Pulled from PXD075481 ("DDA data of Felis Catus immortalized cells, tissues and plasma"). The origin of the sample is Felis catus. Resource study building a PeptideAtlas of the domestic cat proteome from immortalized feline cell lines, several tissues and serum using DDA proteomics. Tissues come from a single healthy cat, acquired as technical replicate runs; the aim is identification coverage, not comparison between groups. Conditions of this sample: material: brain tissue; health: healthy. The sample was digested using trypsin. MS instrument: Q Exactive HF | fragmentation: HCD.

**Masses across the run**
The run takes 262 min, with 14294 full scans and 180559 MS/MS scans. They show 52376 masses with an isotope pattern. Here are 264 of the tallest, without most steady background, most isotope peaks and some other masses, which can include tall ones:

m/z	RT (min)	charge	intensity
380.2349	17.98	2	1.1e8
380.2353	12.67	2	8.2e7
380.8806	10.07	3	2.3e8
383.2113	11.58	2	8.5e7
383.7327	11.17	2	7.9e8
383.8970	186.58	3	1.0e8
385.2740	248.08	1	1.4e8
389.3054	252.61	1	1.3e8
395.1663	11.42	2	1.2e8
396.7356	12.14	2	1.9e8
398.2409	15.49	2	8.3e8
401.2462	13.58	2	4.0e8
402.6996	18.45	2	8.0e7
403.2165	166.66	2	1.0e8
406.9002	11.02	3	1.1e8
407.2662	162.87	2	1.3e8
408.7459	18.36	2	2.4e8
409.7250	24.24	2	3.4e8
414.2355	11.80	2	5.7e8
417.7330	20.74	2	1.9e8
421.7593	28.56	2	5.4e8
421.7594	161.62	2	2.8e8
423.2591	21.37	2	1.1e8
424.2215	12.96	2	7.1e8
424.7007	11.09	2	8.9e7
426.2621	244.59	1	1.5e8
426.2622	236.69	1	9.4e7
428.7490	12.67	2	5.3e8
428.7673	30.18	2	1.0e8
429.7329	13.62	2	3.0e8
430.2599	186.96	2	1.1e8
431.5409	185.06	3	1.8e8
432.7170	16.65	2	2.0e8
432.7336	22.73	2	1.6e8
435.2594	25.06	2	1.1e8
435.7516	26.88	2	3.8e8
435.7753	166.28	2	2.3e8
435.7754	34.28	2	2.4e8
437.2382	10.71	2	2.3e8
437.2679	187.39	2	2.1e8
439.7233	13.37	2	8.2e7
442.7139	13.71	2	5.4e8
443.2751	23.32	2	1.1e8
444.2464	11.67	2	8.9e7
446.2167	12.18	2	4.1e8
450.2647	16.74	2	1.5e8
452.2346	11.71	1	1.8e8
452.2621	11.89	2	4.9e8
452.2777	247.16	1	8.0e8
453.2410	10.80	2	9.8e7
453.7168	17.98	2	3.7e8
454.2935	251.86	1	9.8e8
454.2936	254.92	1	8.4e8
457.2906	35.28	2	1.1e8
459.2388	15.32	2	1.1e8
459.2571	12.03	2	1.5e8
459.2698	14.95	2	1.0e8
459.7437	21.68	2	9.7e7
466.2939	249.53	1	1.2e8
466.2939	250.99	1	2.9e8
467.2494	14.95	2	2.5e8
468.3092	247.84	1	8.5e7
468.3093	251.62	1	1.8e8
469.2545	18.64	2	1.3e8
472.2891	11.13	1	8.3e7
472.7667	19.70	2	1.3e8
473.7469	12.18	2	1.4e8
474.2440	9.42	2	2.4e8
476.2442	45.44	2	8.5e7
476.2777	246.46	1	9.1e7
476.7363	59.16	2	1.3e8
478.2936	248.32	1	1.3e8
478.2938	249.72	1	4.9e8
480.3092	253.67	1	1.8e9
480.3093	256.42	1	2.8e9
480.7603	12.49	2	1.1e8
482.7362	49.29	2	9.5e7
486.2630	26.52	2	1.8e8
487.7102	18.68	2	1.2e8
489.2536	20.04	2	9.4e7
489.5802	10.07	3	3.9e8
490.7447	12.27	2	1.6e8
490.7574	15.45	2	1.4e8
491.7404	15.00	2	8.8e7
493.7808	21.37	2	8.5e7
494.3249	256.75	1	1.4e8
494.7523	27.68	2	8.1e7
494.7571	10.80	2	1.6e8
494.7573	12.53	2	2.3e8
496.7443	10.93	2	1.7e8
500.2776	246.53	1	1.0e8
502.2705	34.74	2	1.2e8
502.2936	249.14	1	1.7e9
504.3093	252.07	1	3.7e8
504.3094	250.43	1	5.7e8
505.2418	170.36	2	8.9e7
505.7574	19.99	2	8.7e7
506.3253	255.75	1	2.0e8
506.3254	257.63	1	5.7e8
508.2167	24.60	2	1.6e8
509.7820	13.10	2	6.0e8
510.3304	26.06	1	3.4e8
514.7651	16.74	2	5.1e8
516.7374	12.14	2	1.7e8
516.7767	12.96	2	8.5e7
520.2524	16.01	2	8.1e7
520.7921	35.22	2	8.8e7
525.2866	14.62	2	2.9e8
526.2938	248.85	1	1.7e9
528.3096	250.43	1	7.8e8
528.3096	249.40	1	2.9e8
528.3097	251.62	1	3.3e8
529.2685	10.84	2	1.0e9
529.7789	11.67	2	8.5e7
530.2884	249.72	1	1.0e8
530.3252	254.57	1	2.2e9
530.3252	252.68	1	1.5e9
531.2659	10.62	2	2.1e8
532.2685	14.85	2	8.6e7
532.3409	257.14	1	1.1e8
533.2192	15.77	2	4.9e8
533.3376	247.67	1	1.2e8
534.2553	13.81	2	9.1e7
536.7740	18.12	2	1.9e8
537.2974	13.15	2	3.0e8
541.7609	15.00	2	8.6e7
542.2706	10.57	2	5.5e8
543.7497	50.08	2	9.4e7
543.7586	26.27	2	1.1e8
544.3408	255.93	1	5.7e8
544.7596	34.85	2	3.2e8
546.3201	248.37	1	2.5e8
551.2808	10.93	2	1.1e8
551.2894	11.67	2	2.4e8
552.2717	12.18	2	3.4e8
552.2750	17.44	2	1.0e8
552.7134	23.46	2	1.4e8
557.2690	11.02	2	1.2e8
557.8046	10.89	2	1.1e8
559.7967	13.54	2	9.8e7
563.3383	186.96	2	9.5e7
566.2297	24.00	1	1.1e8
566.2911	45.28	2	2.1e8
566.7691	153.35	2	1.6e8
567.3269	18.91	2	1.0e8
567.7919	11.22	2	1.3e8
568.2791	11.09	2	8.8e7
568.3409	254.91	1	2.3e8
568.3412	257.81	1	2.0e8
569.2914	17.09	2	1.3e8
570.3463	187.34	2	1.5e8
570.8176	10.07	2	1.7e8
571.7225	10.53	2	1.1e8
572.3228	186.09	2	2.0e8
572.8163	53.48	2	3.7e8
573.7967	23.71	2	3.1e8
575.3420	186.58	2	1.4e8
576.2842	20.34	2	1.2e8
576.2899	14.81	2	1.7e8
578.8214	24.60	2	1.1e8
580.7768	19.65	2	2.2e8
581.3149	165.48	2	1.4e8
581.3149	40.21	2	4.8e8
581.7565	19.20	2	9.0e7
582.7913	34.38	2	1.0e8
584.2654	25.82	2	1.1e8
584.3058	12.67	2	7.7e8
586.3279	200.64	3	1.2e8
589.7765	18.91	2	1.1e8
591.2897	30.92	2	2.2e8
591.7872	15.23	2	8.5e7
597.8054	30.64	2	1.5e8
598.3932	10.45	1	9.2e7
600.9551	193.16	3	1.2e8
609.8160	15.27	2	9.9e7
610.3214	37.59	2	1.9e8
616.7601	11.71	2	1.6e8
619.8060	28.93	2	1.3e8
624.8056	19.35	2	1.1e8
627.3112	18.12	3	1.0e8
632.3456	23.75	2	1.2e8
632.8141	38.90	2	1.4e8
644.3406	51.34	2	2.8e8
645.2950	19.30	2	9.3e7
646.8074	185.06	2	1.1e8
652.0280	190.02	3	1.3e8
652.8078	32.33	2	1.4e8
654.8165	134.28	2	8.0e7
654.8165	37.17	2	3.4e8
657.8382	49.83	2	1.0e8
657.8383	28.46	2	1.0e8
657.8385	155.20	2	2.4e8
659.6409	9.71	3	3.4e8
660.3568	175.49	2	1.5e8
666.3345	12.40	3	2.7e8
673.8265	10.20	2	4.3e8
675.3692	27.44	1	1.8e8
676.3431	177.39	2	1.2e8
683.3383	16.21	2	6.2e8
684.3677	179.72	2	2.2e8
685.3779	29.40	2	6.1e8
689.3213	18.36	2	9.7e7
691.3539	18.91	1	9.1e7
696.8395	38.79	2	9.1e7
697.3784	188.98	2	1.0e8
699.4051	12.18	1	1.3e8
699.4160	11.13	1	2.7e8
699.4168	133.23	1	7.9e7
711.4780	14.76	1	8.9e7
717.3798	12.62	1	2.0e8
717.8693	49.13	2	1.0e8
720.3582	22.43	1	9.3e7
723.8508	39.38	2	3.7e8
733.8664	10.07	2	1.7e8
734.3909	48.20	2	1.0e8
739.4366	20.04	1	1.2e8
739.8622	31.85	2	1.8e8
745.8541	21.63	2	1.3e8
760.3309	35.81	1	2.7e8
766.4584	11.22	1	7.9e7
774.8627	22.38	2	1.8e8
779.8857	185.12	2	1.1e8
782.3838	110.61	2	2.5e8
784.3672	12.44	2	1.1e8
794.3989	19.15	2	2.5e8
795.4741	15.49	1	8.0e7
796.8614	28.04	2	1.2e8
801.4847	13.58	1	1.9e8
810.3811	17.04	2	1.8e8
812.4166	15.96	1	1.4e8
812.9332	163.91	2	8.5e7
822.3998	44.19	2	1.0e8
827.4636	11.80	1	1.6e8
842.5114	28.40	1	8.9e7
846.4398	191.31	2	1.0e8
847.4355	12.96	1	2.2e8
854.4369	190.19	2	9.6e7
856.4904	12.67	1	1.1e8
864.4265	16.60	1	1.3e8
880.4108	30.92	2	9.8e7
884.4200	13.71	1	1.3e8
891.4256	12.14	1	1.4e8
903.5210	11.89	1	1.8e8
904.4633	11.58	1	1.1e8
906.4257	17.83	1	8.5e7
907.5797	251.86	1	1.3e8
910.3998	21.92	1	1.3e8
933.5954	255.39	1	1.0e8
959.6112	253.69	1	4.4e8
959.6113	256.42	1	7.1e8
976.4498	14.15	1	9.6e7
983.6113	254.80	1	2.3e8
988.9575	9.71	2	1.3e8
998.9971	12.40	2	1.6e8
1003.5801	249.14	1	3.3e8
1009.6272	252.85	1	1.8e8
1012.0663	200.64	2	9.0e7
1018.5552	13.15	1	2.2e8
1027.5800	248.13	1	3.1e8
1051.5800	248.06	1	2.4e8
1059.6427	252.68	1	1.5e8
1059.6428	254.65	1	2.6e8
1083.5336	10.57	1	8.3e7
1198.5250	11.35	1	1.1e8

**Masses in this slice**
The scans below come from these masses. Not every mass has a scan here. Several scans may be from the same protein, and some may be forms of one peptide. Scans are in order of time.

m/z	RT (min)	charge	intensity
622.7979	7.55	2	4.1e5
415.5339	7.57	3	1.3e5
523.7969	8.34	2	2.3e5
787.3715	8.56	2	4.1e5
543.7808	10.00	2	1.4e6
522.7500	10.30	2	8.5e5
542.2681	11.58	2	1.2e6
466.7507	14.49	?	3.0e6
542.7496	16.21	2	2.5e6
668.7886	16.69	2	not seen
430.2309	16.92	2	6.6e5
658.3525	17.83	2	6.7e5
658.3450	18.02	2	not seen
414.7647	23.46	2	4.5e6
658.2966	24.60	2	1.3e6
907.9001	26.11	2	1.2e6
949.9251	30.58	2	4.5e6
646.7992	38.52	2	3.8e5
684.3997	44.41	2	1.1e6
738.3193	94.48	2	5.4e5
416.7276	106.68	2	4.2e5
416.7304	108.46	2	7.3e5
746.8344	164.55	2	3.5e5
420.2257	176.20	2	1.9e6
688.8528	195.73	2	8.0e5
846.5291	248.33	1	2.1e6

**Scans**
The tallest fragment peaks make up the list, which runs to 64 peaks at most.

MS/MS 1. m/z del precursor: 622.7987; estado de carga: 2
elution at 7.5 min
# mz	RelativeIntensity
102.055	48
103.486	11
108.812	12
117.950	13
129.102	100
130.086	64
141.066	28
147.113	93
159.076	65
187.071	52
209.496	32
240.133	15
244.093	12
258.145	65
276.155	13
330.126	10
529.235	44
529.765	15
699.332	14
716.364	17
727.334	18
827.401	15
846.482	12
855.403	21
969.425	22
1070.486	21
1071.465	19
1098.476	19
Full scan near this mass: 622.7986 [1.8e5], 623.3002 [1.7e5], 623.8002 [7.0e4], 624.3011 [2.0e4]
Peaks accounted for:
Imm-E 102.055
y1-H2O 129.102
y1-NH3 130.086
y1 147.113
a2 159.076
b2 187.071
b3 244.093
y2-H2O 258.145
y2 276.155
b5 529.235
y9++ 529.765
y6-NH3 699.332
y6 716.364
b7 727.334
a8 827.401
b8 855.403
b9 969.425
a10 1070.486
b10 1098.476
Leading candidate: GEGERPTQNEK, 0.99
Source protein: RRM domain-containing protein (HNRNPM, A0ABI7ZIK1)

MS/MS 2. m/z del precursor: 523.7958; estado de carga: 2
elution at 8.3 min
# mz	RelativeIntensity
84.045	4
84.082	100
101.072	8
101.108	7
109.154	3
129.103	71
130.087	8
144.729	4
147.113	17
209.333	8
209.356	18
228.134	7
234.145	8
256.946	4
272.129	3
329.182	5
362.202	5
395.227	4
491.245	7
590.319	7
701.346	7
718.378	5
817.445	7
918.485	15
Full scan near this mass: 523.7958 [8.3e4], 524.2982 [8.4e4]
Peaks accounted for:
Imm-E-H2O 84.045
Imm-K-NH3 84.082
Imm-Q 101.072
a1 101.108
y1-H2O 129.103
y1-NH3 130.087
y1 147.113
y2 234.145
internal-TVQ 329.182
y3 362.202
y4 491.245
y5 590.319
y6-NH3 701.346
y6 718.378
y7 817.445
y8 918.485
Leading candidate: KTVQVEQSK, 0.99
Source protein: Septin (SEPTIN7, A0ABI7WMC4)

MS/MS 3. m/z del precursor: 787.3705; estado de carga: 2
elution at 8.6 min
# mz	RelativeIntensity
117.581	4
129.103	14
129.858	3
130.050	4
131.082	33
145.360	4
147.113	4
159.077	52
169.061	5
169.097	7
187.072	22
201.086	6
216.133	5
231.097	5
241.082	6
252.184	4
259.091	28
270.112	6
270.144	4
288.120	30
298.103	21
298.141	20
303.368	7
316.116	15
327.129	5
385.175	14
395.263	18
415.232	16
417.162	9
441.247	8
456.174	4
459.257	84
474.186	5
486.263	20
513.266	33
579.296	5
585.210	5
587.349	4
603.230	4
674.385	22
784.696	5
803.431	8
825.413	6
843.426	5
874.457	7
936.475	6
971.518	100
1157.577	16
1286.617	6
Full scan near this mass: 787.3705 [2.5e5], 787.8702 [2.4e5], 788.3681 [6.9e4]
Peaks accounted for:
y1-H2O 129.103
a2 131.082
y1 147.113
b2 159.077
internal-EG-H2O 169.061
internal-PA 169.097
internal-EG 187.072
internal-AE 201.086
internal-SK 216.133
internal-EE-CO 231.097
internal-EE-H2O 241.082
internal-EE 259.091
b3-H2O 270.112
b3 288.120
internal-EEG-H2O 298.103
internal-EPA 298.141
internal-EEG 316.116
internal-PAES 385.175
b4 417.162
y4-H2O 441.247
b5-H2O 456.174
y4 459.257
b5 474.186
y9++ 486.263
internal-PAESK 513.266
y11++ 579.296
b6-H2O 585.210
y5 587.349
b6 603.230
y6 674.385
y7 803.431
y8 874.457
y9 971.518
y11 1157.577
y12 1286.617
Leading candidate: SAEEGEPAESKPSQK, 0.99
Source protein: Tankyrase 1-binding protein C-terminal domain-containing protein (TNKS1BP1, A0ABI7YJ91)

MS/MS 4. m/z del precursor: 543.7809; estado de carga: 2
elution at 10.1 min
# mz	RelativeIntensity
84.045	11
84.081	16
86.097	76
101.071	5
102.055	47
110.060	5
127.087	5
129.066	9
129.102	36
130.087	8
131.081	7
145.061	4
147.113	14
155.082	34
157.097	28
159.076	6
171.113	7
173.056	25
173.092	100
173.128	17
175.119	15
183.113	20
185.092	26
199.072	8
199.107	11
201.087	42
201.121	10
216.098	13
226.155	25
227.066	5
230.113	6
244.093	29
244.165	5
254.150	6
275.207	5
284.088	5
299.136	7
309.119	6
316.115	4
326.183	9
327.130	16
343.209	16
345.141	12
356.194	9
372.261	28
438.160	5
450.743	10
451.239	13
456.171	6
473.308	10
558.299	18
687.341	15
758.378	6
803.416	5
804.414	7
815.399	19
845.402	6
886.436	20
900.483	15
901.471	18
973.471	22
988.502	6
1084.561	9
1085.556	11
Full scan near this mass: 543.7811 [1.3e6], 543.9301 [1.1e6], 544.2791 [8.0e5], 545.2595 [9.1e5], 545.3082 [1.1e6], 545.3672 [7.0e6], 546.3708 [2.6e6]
Peaks accounted for:
Imm-E-H2O 84.045
Imm-L/I 86.097
Imm-Q 101.071
Imm-E 102.055
a2 173.128
y1 175.119
b2-H2O 183.113
b2 201.121
internal-SAG 216.098
a3 244.165
b3-H2O 254.150
y3-NH3 326.183
internal-ESQ-H2O 327.130
y3 343.209
internal-ESQ 345.141
y5 558.299
y6 687.341
y7 758.378
y8 815.399
y9 886.436
y10 973.471
Leading candidate: ISAGAESQPAR, 0.99
Source protein: BAT2 N-terminal domain-containing protein (PRRC2C, A0ABI7WD04)
Likely also present: AEDGATPSPSNETPKK (3+), giving y1 147.113, b2 201.087, y2 275.207, b3 316.115, y3 372.261, y4 473.308, y8 900.483, y10 1084.561

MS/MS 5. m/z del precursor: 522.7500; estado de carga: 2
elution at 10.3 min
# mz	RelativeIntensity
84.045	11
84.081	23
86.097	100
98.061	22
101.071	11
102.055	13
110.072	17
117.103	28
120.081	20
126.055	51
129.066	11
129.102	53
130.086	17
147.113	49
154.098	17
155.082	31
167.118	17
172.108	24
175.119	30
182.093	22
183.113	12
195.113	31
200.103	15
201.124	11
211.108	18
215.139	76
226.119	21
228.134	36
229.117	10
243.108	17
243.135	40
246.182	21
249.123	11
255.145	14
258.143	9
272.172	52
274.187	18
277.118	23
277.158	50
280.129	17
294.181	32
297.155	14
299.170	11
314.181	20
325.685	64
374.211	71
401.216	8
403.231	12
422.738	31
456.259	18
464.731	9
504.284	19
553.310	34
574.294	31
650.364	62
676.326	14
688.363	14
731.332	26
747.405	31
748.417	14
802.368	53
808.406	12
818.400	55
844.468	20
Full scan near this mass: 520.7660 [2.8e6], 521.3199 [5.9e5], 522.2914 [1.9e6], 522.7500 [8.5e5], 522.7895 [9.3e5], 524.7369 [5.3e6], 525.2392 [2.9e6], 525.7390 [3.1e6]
Peaks accounted for:
Imm-E-H2O 84.045
Imm-L/I 86.097
Imm-E 102.055
y1 175.119
a2 215.139
b2 243.135
y2-NH3 255.145
y2 272.172
y3 401.216
y7 731.332
y8 802.368
Leading candidate: LEAGGSEEPR, 0.99
Source protein: Tankyrase 1-binding protein C-terminal domain-containing protein (TNKS1BP1, A0ABI7YJ91)

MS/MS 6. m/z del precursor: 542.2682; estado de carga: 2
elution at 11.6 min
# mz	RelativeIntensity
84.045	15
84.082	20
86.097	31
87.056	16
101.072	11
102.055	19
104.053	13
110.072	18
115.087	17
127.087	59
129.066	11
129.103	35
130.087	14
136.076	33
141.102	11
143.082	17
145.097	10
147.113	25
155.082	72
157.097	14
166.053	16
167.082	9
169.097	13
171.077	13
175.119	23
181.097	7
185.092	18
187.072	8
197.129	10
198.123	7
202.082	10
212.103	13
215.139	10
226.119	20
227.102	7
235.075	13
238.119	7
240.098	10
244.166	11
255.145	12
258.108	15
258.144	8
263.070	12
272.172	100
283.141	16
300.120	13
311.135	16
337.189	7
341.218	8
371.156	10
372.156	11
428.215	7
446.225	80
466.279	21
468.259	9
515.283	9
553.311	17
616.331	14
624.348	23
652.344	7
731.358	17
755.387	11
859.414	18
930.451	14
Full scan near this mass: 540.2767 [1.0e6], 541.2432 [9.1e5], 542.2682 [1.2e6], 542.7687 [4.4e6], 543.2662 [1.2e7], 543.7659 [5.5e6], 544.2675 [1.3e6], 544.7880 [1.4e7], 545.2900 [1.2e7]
Peaks accounted for:
Imm-E-H2O 84.045
a1 102.055
Imm-M 104.053
y1 175.119
b2 187.072
b3-H2O 240.098
y2-NH3 255.145
b3 258.108
y2 272.172
b4-H2O 311.135
y4 466.279
y5 553.311
y6 624.348
y7 755.387
Leading candidate: EGAAMASPPPR, 0.99
Source protein: Tankyrase 1-binding protein C-terminal domain-containing protein (TNKS1BP1, A0ABI7YJ91)

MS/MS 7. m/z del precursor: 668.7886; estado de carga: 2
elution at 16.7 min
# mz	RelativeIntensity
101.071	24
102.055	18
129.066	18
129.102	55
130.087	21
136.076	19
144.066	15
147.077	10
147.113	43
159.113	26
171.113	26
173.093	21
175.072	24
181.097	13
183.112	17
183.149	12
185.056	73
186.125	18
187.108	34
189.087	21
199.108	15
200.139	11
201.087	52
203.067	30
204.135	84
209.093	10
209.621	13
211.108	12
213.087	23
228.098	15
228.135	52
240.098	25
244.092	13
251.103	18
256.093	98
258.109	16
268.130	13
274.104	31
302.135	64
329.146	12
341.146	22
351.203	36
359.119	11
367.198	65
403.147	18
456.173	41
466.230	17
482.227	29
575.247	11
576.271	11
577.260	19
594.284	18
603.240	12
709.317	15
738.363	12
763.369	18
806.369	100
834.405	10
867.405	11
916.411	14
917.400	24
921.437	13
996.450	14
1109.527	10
Peaks accounted for:
Imm-Q 101.071
Imm-E 102.055
y1-H2O 129.102
y1-NH3 130.087
y1 147.113
internal-AE-CO 173.093
a2 175.072
b2-H2O 185.056
y2-H2O 186.125
y2-NH3 187.108
internal-AE 201.087
b2 203.067
y2 204.135
internal-PD 213.087
internal-EQ-H2O 240.098
internal-DQ 244.092
b3-H2O 256.093
internal-EQ 258.109
b3 274.104
internal-AEQ 329.146
internal-QPD 341.146
y3 351.203
internal-DQD 359.119
b4 403.147
internal-PDQD 456.173
y4 466.230
y5-NH3 577.260
y5 594.284
internal-PDQDF 603.240
y6 709.317
y7 806.369
y8-H2O 916.411
y8-NH3 917.400
Leading candidate: DSAEQPDQDFGK, 0.99
Source protein: Tankyrase 1-binding protein C-terminal domain-containing protein (TNKS1BP1, A0ABI7YJ91)

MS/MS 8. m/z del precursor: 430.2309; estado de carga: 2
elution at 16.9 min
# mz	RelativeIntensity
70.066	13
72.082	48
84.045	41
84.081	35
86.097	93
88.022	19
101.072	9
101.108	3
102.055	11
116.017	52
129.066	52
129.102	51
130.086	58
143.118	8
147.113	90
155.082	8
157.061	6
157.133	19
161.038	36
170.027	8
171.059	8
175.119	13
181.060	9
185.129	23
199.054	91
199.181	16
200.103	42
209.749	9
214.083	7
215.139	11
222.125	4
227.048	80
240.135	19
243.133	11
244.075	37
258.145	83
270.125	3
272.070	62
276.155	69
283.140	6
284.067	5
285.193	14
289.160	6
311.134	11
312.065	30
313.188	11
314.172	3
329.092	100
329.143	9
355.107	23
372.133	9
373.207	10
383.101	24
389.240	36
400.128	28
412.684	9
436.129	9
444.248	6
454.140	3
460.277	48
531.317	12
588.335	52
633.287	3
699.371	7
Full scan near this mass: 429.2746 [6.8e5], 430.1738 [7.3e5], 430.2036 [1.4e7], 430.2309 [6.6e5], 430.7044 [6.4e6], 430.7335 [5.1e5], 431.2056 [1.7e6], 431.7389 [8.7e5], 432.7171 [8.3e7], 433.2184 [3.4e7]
Peaks accounted for:
Imm-E-H2O 84.045
Imm-K-NH3 84.081
Imm-L/I 86.097
Imm-Q 101.072
Imm-K 101.108
Imm-E 102.055
y1-H2O 129.102
y1-NH3 130.086
y1 147.113
b2 200.103
y2-H2O 258.145
y2 276.155
b3-H2O 311.134
internal-ALE 314.172
b3 329.143
y3 389.240
y4 460.277
y5 531.317
Leading candidate: AQEAALEK, 0.90
Source protein: Palmitoyltransferase (ZDHHC1, A0ABI7XH69)

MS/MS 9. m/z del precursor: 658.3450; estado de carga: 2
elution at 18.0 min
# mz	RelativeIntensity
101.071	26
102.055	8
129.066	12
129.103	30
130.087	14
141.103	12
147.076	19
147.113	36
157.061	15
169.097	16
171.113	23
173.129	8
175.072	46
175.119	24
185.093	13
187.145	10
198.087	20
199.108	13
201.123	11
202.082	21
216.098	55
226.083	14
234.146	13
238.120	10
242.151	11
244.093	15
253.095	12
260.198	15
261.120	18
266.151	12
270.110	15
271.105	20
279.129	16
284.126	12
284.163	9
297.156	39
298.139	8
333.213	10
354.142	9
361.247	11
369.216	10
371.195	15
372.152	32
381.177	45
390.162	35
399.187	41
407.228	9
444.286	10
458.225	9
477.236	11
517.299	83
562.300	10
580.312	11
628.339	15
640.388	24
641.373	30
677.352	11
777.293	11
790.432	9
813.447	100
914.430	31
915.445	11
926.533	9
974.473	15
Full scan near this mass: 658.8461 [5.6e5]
Peaks accounted for:
Imm-Q 101.071
y1-H2O 129.103
y1-NH3 130.087
a2 147.076
y1 147.113
b2-H2O 157.061
b2 175.072
y2 234.146
b3-H2O 244.093
internal-PSV-H2O 266.151
internal-PSV 284.163
internal-PAQ 297.156
y3 333.213
internal-PSVS 371.195
b4-H2O 372.152
b4 390.162
y8++ 407.228
y5 517.299
internal-PAQPSV 580.312
y8 813.447
y9 926.533
Leading candidate: SSSQIPAQPSVSK, 0.99
Source protein: BAT2 N-terminal domain-containing protein (PRRC2C, A0ABI7WD04)

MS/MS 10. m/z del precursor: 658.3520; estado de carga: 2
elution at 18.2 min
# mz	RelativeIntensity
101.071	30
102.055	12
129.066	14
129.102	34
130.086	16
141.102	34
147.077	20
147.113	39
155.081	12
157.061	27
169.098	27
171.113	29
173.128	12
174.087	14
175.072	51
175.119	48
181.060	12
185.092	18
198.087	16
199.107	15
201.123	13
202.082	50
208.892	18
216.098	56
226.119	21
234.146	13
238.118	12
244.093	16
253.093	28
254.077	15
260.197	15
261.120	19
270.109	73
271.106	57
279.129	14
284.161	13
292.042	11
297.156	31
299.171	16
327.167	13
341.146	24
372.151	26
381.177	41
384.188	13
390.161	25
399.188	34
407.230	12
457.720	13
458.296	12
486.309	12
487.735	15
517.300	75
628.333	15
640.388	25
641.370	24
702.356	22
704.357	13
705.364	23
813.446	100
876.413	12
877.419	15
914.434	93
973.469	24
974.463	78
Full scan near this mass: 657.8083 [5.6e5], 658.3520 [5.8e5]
Same precursor as scan 9 and at about the same time. The peaks in common include that scan's b2, b4, y1, y2, y5, y8 and y8++.
Peaks accounted for:
Imm-Q 101.071
y1-H2O 129.102
y1-NH3 130.086
a2 147.077
y1 147.113
b2-H2O 157.061
b2 175.072
y2 234.146
b3-H2O 244.093
internal-PSV 284.161
internal-PAQ 297.156
b4-H2O 372.151
internal-AQPS 384.188
b4 390.161
y8++ 407.230
y5 517.300
y6-NH3 628.333
y8 813.446
Leading candidate: SSSQIPAQPSVSK, 0.99
Source protein: BAT2 N-terminal domain-containing protein (PRRC2C, A0ABI7WD04)
Likely also present: APGDPGDSEELAR (2+), giving b2 169.098, y1 175.119, b3 226.119, b4 341.146, y6 704.357, y8 876.413

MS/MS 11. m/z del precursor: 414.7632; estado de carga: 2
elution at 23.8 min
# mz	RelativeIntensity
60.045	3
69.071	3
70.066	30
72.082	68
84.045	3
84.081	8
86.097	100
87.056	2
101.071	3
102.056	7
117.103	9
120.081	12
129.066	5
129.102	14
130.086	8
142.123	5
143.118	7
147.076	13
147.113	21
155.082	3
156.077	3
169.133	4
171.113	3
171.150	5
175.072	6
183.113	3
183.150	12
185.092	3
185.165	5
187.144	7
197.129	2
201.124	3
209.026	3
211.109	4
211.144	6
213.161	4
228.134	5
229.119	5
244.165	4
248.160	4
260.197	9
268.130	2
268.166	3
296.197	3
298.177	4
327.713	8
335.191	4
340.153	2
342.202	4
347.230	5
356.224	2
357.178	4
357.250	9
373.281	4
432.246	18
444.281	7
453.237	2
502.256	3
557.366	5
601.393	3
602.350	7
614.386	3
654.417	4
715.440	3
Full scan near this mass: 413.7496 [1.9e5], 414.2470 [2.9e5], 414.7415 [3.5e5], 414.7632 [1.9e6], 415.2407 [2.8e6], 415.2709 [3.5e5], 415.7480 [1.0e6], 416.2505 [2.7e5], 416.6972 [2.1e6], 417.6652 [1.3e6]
Peaks accounted for:
Imm-V 72.082
Imm-E-H2O 84.045
Imm-K-NH3 84.081
Imm-L/I 86.097
Imm-Q 101.071
Imm-E 102.056
y1-H2O 129.102
y1-NH3 130.086
y1 147.113
internal-VL-CO 185.165
internal-EV-CO 201.124
b2-NH3 211.109
internal-VL 213.161
b2 228.134
internal-EV 229.119
y2 260.197
b3-NH3 340.153
internal-EVL 342.202
y6-H2O++ 356.224
b3 357.178
y3 373.281
y5 601.393
Leading candidate: VQEVLLK, 0.50
Source protein: Hypoxia up-regulated protein 1 (HYOU1, A0ABI7ZPE1), if the peptide is right
Likely also present: SSPLSPLK (2+), giving b2 175.072, y3 357.250, y4 444.281, y5 557.366, y6 654.417

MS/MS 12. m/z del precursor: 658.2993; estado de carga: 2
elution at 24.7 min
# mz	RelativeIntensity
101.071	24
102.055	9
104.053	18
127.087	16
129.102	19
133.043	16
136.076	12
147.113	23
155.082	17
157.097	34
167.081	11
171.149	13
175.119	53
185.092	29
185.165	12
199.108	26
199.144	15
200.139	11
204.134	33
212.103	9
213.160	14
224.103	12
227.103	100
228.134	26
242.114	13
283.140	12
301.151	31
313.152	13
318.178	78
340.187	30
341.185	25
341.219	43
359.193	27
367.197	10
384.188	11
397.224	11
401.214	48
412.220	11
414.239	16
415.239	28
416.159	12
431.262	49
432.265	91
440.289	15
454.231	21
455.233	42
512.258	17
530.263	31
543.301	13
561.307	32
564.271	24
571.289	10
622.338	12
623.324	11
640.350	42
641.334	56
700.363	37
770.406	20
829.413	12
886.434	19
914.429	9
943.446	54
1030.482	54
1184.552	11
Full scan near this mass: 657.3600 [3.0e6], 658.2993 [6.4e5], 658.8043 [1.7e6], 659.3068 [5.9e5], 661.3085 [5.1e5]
Peaks accounted for:
Imm-E 102.055
Imm-M 104.053
y1 175.119
internal-GPS-H2O 224.103
internal-GPS 242.114
internal-LEP 340.187
y3-NH3 384.188
y3 401.214
y4 530.263
y11++ 564.271
y6 700.363
y7 829.413
y8 886.434
y9 943.446
y10 1030.482
y12 1184.552
Leading candidate: MGPSGGEGLEPER, 0.99
Source protein: LIM and SH3 domain protein 1 (LASP1, A0ABI8AEI0)

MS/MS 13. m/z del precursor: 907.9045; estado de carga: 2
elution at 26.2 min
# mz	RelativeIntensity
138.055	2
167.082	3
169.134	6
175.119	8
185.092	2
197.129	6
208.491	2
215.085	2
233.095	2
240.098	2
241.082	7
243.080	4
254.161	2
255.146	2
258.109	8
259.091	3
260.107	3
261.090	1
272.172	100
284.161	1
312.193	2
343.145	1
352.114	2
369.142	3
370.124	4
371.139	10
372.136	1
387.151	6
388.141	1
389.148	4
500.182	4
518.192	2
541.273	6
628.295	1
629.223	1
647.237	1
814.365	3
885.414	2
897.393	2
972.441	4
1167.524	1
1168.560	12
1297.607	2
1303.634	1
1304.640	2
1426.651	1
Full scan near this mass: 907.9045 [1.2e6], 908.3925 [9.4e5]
Peaks accounted for:
internal-PV-CO 169.134
y1 175.119
internal-PV 197.129
a2 233.095
internal-QE-H2O 240.098
internal-EE-H2O 241.082
b2-H2O 243.080
y2-H2O 254.161
y2-NH3 255.146
internal-QE 258.109
internal-EE 259.091
internal-MQ 260.107
b2 261.090
y2 272.172
internal-PVS 284.161
internal-QEE-H2O 369.142
b3-H2O 371.139
internal-QEE 387.151
b3 389.148
b4-H2O 500.182
b4 518.192
y5 541.273
b5-H2O 629.223
b5 647.237
y8 814.365
y9 885.414
y10 972.441
y12 1168.560
y13 1297.607
y14 1426.651
Leading candidate: EMQEEPVSAGSEPGDPR, 0.99
Source protein: Tankyrase 1-binding protein C-terminal domain-containing protein (TNKS1BP1, A0ABI7YJ91)

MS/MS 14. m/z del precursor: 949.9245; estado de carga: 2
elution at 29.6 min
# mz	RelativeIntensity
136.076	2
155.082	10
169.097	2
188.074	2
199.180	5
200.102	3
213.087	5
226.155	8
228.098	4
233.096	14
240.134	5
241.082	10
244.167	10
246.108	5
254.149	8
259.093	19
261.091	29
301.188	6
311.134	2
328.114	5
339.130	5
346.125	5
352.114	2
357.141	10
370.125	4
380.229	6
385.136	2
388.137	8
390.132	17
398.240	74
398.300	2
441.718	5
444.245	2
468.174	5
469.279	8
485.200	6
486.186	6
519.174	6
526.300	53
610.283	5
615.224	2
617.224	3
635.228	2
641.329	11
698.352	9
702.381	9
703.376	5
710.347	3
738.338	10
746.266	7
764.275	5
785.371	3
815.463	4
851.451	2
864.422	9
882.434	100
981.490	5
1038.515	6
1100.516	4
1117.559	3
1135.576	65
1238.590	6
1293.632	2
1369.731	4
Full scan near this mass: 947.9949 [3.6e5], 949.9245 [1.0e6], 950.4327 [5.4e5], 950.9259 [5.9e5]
Peaks accounted for:
internal-PG 155.082
internal-AP 169.097
y2-H2O 226.155
internal-SGT-H2O 228.098
a2 233.096
internal-EE-H2O 241.082
y2 244.167
internal-SGT 246.108
internal-PGV 254.149
internal-EE 259.093
b2 261.091
y3 301.188
internal-EES-H2O 328.114
internal-EES 346.125
internal-PSGN[+0.9840] 357.141
internal-EEE-H2O 370.125
y4-H2O 380.229
internal-EEE 388.137
b3 390.132
y4 398.240
y10++ 441.718
y5 469.279
internal-PSGN[+0.9840]GA 485.200
b4 519.174
y6 526.300
y7 641.329
y8 698.352
b7-H2O 746.266
b7 764.275
y9 785.371
y10-H2O 864.422
y10 882.434
y11 981.490
y12 1038.515
y13-H2O 1117.559
y13 1135.576
y15 1293.632
Leading candidate: MEEESGTPGVPSGN[+0.9840]GAPGPK, 0.99
Source protein: RRM domain-containing protein (HNRNPM, A0ABI7ZIK1)

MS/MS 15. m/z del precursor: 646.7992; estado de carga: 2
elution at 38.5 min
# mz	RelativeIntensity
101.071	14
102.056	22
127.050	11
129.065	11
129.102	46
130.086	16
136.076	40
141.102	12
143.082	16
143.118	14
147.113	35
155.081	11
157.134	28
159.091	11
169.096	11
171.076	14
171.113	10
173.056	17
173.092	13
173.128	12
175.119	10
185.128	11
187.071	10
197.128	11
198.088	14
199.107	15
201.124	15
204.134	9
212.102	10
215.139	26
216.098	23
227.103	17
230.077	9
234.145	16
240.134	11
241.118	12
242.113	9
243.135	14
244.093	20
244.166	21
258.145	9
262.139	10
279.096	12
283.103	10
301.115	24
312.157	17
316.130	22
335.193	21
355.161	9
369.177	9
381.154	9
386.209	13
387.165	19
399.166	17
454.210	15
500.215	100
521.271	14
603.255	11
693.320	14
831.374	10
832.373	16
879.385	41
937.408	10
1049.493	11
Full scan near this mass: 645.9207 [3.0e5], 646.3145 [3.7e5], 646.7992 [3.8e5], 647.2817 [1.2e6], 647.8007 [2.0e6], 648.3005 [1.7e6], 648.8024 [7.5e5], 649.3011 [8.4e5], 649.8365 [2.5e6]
Peaks accounted for:
Imm-E 102.056
y1-H2O 129.102
y1-NH3 130.086
y1 147.113
Imm-W 159.091
b2 173.056
a3 216.098
y2 234.145
b3 244.093
b4-H2O 283.103
b4 301.115
y3 335.193
y4 521.271
y6 693.320
y8 879.385
y10 1049.493
Leading candidate: GDAGLGEGDWTSK, 0.99
Source protein: Tankyrase 1-binding protein C-terminal domain-containing protein (TNKS1BP1, A0ABI7YJ91)

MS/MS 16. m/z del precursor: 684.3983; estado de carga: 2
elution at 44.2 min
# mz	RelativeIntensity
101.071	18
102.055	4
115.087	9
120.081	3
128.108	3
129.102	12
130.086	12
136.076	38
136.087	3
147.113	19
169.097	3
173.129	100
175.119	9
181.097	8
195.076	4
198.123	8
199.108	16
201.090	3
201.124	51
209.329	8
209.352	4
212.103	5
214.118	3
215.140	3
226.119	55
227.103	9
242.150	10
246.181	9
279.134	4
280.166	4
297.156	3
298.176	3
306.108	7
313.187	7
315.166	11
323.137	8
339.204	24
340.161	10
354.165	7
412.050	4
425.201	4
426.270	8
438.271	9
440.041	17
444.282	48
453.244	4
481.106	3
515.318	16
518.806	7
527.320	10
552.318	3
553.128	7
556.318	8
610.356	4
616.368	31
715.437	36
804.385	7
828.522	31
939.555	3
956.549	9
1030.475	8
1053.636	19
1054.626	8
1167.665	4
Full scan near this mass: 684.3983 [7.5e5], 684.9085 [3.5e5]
Peaks accounted for:
Imm-Q 101.071
y1-H2O 129.102
y1-NH3 130.086
y1 147.113
internal-AP 169.097
a2 173.129
internal-PT-H2O 181.097
internal-PQ-CO 198.123
internal-PT 199.108
b2 201.124
internal-NP 212.103
internal-VN 214.118
internal-PQ 226.119
internal-QI 242.150
y2 246.181
internal-PTV-H2O 280.166
b3-H2O 297.156
internal-PTV 298.176
b3 315.166
internal-PQI 339.204
internal-NPQ 340.161
y4-H2O 426.270
internal-PQIV 438.271
y4 444.282
internal-NPQI 453.244
y5 515.318
y10-NH3++ 518.806
y10++ 527.320
internal-PQIVTA 610.356
y6 616.368
y7 715.437
y8 828.522
y9-NH3 939.555
y10 1053.636
y11 1167.665
Leading candidate: TVNPQIVTAPTVK, 0.99
Source protein: BAT2 N-terminal domain-containing protein (PRRC2C, A0ABI7WD04)

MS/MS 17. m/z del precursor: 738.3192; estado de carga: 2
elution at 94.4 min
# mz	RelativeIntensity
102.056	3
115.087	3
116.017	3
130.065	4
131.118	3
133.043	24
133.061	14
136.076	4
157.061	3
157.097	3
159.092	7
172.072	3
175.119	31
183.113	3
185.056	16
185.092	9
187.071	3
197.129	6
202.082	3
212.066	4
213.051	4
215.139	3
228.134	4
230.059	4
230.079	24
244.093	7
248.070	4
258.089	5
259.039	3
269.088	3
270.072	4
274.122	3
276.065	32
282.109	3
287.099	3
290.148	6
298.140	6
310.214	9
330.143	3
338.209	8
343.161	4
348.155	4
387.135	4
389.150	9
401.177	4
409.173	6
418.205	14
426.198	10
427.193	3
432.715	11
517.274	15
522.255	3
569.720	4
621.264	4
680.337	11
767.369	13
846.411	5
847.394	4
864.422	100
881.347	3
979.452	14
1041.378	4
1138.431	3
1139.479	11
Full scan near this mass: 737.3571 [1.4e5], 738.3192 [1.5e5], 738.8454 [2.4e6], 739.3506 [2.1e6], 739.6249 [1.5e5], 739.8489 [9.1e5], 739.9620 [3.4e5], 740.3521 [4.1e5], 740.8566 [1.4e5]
Peaks accounted for:
Imm-E 102.056
Imm-C(cam) 133.043
a2 197.129
a3 310.214
b3 338.209
y9++ 569.720
y5 621.264
y7 881.347
y8 1041.378
y9 1138.431
Leading candidate: [-17.0265]-QLLPC[+57.0215]EMAC[+57.0215]NEK, 0.90
Source protein: AFP-like domain-containing protein (NANS, A0ABI7WSV0)

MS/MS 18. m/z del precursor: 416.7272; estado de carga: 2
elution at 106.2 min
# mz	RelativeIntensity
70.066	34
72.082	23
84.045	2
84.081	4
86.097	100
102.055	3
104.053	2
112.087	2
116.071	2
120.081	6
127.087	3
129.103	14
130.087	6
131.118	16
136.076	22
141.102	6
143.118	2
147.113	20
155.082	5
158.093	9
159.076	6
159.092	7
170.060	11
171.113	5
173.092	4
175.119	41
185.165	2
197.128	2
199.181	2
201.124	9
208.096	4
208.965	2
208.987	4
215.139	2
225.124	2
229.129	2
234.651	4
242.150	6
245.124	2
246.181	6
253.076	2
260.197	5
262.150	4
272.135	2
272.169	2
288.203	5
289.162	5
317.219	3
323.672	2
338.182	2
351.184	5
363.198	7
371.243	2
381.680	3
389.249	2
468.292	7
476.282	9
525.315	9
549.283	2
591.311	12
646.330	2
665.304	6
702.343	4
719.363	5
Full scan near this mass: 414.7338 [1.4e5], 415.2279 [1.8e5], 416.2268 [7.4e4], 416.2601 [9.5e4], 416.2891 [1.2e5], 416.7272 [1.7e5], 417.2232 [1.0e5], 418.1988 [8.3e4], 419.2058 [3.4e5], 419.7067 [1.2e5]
Peaks accounted for:
Imm-Q-NH3 84.045
Imm-L/I 86.097
Imm-R-NH3 112.087
y1-NH3 158.093
y1 175.119
internal-LT-H2O 197.128
internal-LT 215.139
b2-NH3 225.124
b2 242.150
y2-NH3 245.124
y2 262.150
y6-H2O++ 351.184
y3 363.198
y4 476.282
y5 591.311
y6-NH3 702.343
y6 719.363
Leading candidate: LQDLTSR, 0.99
Source protein: Hypoxia up-regulated protein 1 (HYOU1, A0ABI7ZPE1)

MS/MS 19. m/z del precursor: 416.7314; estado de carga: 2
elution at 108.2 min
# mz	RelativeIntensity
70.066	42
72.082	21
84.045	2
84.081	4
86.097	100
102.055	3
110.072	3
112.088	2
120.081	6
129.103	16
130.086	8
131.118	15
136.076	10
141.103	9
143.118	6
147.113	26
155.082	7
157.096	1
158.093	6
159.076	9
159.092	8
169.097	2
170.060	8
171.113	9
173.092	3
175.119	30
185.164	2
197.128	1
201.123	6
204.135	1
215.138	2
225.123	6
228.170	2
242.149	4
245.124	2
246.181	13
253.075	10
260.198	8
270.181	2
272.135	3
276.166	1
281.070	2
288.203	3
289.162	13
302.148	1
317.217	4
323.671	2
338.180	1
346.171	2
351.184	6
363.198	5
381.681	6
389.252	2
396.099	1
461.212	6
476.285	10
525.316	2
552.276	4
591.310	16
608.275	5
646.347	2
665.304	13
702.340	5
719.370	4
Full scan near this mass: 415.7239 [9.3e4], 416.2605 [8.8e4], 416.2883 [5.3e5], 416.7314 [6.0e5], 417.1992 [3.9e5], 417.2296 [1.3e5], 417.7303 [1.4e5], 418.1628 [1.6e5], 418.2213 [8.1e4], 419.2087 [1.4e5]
Same precursor as scan 18, but 2 min later. The peaks in common include scan 18's b2, y1, y3, y4, y5 and y6.
Peaks accounted for:
Imm-Q-NH3 84.045
Imm-L/I 86.097
Imm-R-NH3 112.088
y1-NH3 158.093
y1 175.119
b2-NH3 225.123
b2 242.149
y2-NH3 245.124
y3-NH3 346.171
y6-H2O++ 351.184
y3 363.198
y4 476.285
y5 591.310
y6-NH3 702.340
y6 719.370
Leading candidate: LQDLTSR, 0.98
Source protein: Hypoxia up-regulated protein 1 (HYOU1, A0ABI7ZPE1)

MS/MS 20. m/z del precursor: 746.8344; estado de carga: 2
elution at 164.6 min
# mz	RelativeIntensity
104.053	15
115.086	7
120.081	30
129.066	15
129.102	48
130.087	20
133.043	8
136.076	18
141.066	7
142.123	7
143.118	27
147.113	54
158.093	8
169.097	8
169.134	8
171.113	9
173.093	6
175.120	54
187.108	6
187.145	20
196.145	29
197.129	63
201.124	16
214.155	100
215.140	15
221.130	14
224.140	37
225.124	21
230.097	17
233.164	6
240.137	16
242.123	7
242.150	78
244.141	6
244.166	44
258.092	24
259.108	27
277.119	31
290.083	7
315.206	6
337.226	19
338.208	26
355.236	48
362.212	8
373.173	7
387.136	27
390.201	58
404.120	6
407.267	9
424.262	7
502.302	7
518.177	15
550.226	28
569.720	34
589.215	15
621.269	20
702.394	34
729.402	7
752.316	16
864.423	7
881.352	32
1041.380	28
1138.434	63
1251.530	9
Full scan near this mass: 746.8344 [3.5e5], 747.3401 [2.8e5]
Relative to scan 17, this peptide measures about 17.03 Da heavier. Recurring here: scan 17's y5, y7, y8, y9 and y9++. Moved by the same mass: that scan's b3 to 355.236.
Peaks accounted for:
Imm-M 104.053
y1-H2O 129.102
y1-NH3 130.087
Imm-C(cam) 133.043
y1 147.113
a2 214.155
b2-H2O 224.140
b2-NH3 225.124
internal-PC[+57.0215]-CO 230.097
b2 242.150
internal-PC[+57.0215] 258.092
internal-C[+57.0215]E 290.083
b3-H2O 337.226
b3-NH3 338.208
b3 355.236
y3-NH3 373.173
internal-PC[+57.0215]E 387.136
y3 390.201
internal-PC[+57.0215]EM 518.177
y4 550.226
y9++ 569.720
internal-PC[+57.0215]EMA 589.215
y5 621.269
y6 752.316
y7 881.352
y8 1041.380
y9 1138.434
y10 1251.530
Leading candidate: QLLPC[+57.0215]EMAC[+57.0215]NEK, 0.99
Source protein: AFP-like domain-containing protein (NANS, A0ABI7WSV0)

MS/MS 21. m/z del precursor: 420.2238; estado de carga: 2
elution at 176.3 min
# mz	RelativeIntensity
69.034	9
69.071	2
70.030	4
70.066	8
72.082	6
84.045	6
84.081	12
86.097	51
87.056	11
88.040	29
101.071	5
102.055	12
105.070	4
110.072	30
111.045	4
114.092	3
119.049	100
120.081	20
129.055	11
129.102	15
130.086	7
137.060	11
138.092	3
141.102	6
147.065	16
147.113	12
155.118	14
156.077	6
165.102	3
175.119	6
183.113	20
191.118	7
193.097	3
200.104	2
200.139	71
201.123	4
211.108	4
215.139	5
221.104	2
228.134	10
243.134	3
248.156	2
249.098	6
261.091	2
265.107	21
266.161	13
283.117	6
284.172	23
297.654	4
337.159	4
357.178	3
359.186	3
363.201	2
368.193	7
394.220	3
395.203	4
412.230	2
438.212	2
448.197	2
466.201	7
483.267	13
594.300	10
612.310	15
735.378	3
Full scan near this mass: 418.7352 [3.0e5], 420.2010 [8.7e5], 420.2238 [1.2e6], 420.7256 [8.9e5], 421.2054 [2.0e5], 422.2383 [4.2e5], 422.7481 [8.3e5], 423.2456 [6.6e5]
Peaks accounted for:
Imm-E-H2O 84.045
Imm-K-NH3 84.081
Imm-L/I 86.097
a1 87.056
Imm-Q 101.071
Imm-E 102.055
Imm-H 110.072
y1-H2O 129.102
y1-NH3 130.086
y1 147.113
a2 200.139
b2-NH3 211.108
b2 228.134
y2-H2O 266.161
y2 284.172
y5-H2O++ 297.654
internal-AQH 337.159
b3 357.178
y6++ 363.201
y3-H2O 394.220
y3-NH3 395.203
y3 412.230
internal-EAQH 466.201
y4 483.267
y5-H2O 594.300
y5 612.310
Leading candidate: NLEAQHK, 0.99
Source protein: Septin (SEPTIN7, A0ABI7WMC4)

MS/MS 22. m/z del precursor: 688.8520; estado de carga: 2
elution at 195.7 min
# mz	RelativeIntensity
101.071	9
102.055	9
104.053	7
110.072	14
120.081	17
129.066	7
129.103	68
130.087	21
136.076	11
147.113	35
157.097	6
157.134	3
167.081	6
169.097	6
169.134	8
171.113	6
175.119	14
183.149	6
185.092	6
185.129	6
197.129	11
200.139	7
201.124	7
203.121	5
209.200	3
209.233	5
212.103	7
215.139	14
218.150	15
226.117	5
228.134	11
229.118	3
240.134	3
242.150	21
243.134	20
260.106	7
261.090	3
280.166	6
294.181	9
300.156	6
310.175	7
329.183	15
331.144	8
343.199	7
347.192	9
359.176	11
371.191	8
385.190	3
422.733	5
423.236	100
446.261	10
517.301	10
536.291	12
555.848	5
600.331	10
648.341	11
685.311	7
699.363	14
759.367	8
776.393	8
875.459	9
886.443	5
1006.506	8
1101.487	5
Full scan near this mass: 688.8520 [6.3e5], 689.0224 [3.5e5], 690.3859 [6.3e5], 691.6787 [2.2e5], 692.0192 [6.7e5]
Peaks accounted for:
a2 101.071
Imm-E 102.055
Imm-M 104.053
b2 129.066
y1-H2O 129.103
y1-NH3 130.087
y1 147.113
y2-H2O 200.139
y2-NH3 201.124
y2 218.150
b3 242.150
internal-AVE 300.156
y3-H2O 329.183
internal-QMA 331.144
a4 343.199
y3 347.192
internal-MVQ 359.176
b4 371.191
y4 446.261
y5 517.301
y6 648.341
y7-NH3 759.367
y7 776.393
y8 875.459
y9 1006.506
Leading candidate: GALEMVQMAVEAK, 0.99
Source protein: Trafficking protein particle complex subunit (TRAPPC3, A0ABI7YB05)

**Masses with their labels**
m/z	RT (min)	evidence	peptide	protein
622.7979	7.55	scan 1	GEGERPTQNEK	HNRNPM
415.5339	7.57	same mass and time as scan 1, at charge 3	GEGERPTQNEK	HNRNPM
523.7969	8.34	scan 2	KTVQVEQSK	SEPTIN7
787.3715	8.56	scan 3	SAEEGEPAESKPSQK	TNKS1BP1
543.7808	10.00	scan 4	ISAGAESQPAR	PRRC2C
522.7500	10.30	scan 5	LEAGGSEEPR	TNKS1BP1
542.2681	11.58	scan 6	EGAAMASPPPR	TNKS1BP1
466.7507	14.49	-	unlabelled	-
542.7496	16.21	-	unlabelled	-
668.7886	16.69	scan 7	DSAEQPDQDFGK	TNKS1BP1
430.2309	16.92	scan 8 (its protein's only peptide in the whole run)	AQEAALEK	ZDHHC1 (rests on one peptide)
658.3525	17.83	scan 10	SSSQIPAQPSVSK	PRRC2C
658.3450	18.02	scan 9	SSSQIPAQPSVSK	PRRC2C
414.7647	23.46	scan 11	VQEVLLK (uncertain)	HYOU1, if the peptide is right
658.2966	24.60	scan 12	MGPSGGEGLEPER	LASP1
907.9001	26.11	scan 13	EMQEEPVSAGSEPGDPR	TNKS1BP1
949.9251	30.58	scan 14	MEEESGTPGVPSGN[+0.9840]GAPGPK	HNRNPM
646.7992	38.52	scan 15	GDAGLGEGDWTSK	TNKS1BP1
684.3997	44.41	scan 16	TVNPQIVTAPTVK	PRRC2C
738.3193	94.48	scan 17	[-17.0265]-QLLPC[+57.0215]EMAC[+57.0215]NEK	NANS
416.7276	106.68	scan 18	LQDLTSR	HYOU1
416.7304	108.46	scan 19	LQDLTSR	HYOU1
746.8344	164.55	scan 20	QLLPC[+57.0215]EMAC[+57.0215]NEK	NANS
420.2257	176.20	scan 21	NLEAQHK	SEPTIN7
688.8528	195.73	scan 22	GALEMVQMAVEAK	TRAPPC3
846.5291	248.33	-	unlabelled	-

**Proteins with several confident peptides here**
- Scans 1 and 14: 2 peptides of RRM domain-containing protein (HNRNPM, A0ABI7ZIK1). These scans cover residues 84-114 of its 781 residues.
- Scans 2 and 21: 2 peptides of Septin (SEPTIN7, A0ABI7WMC4). These scans cover residues 89-97 and 406-412 of its 454 residues.
- Scans 3, 5, 6, 7, 13 and 15: 6 peptides of Tankyrase 1-binding protein C-terminal domain-containing protein (TNKS1BP1, A0ABI7YJ91). These scans cover residues 8-35, 781-793, 942-953, 1208-1217 and 1656-1670 of its 1719 residues.
- Scans 4, 9, 10 and 16: 3 peptides of BAT2 N-terminal domain-containing protein (PRRC2C, A0ABI7WD04). These scans cover residues 377-389, 917-927 and 1124-1136 of its 2810 residues.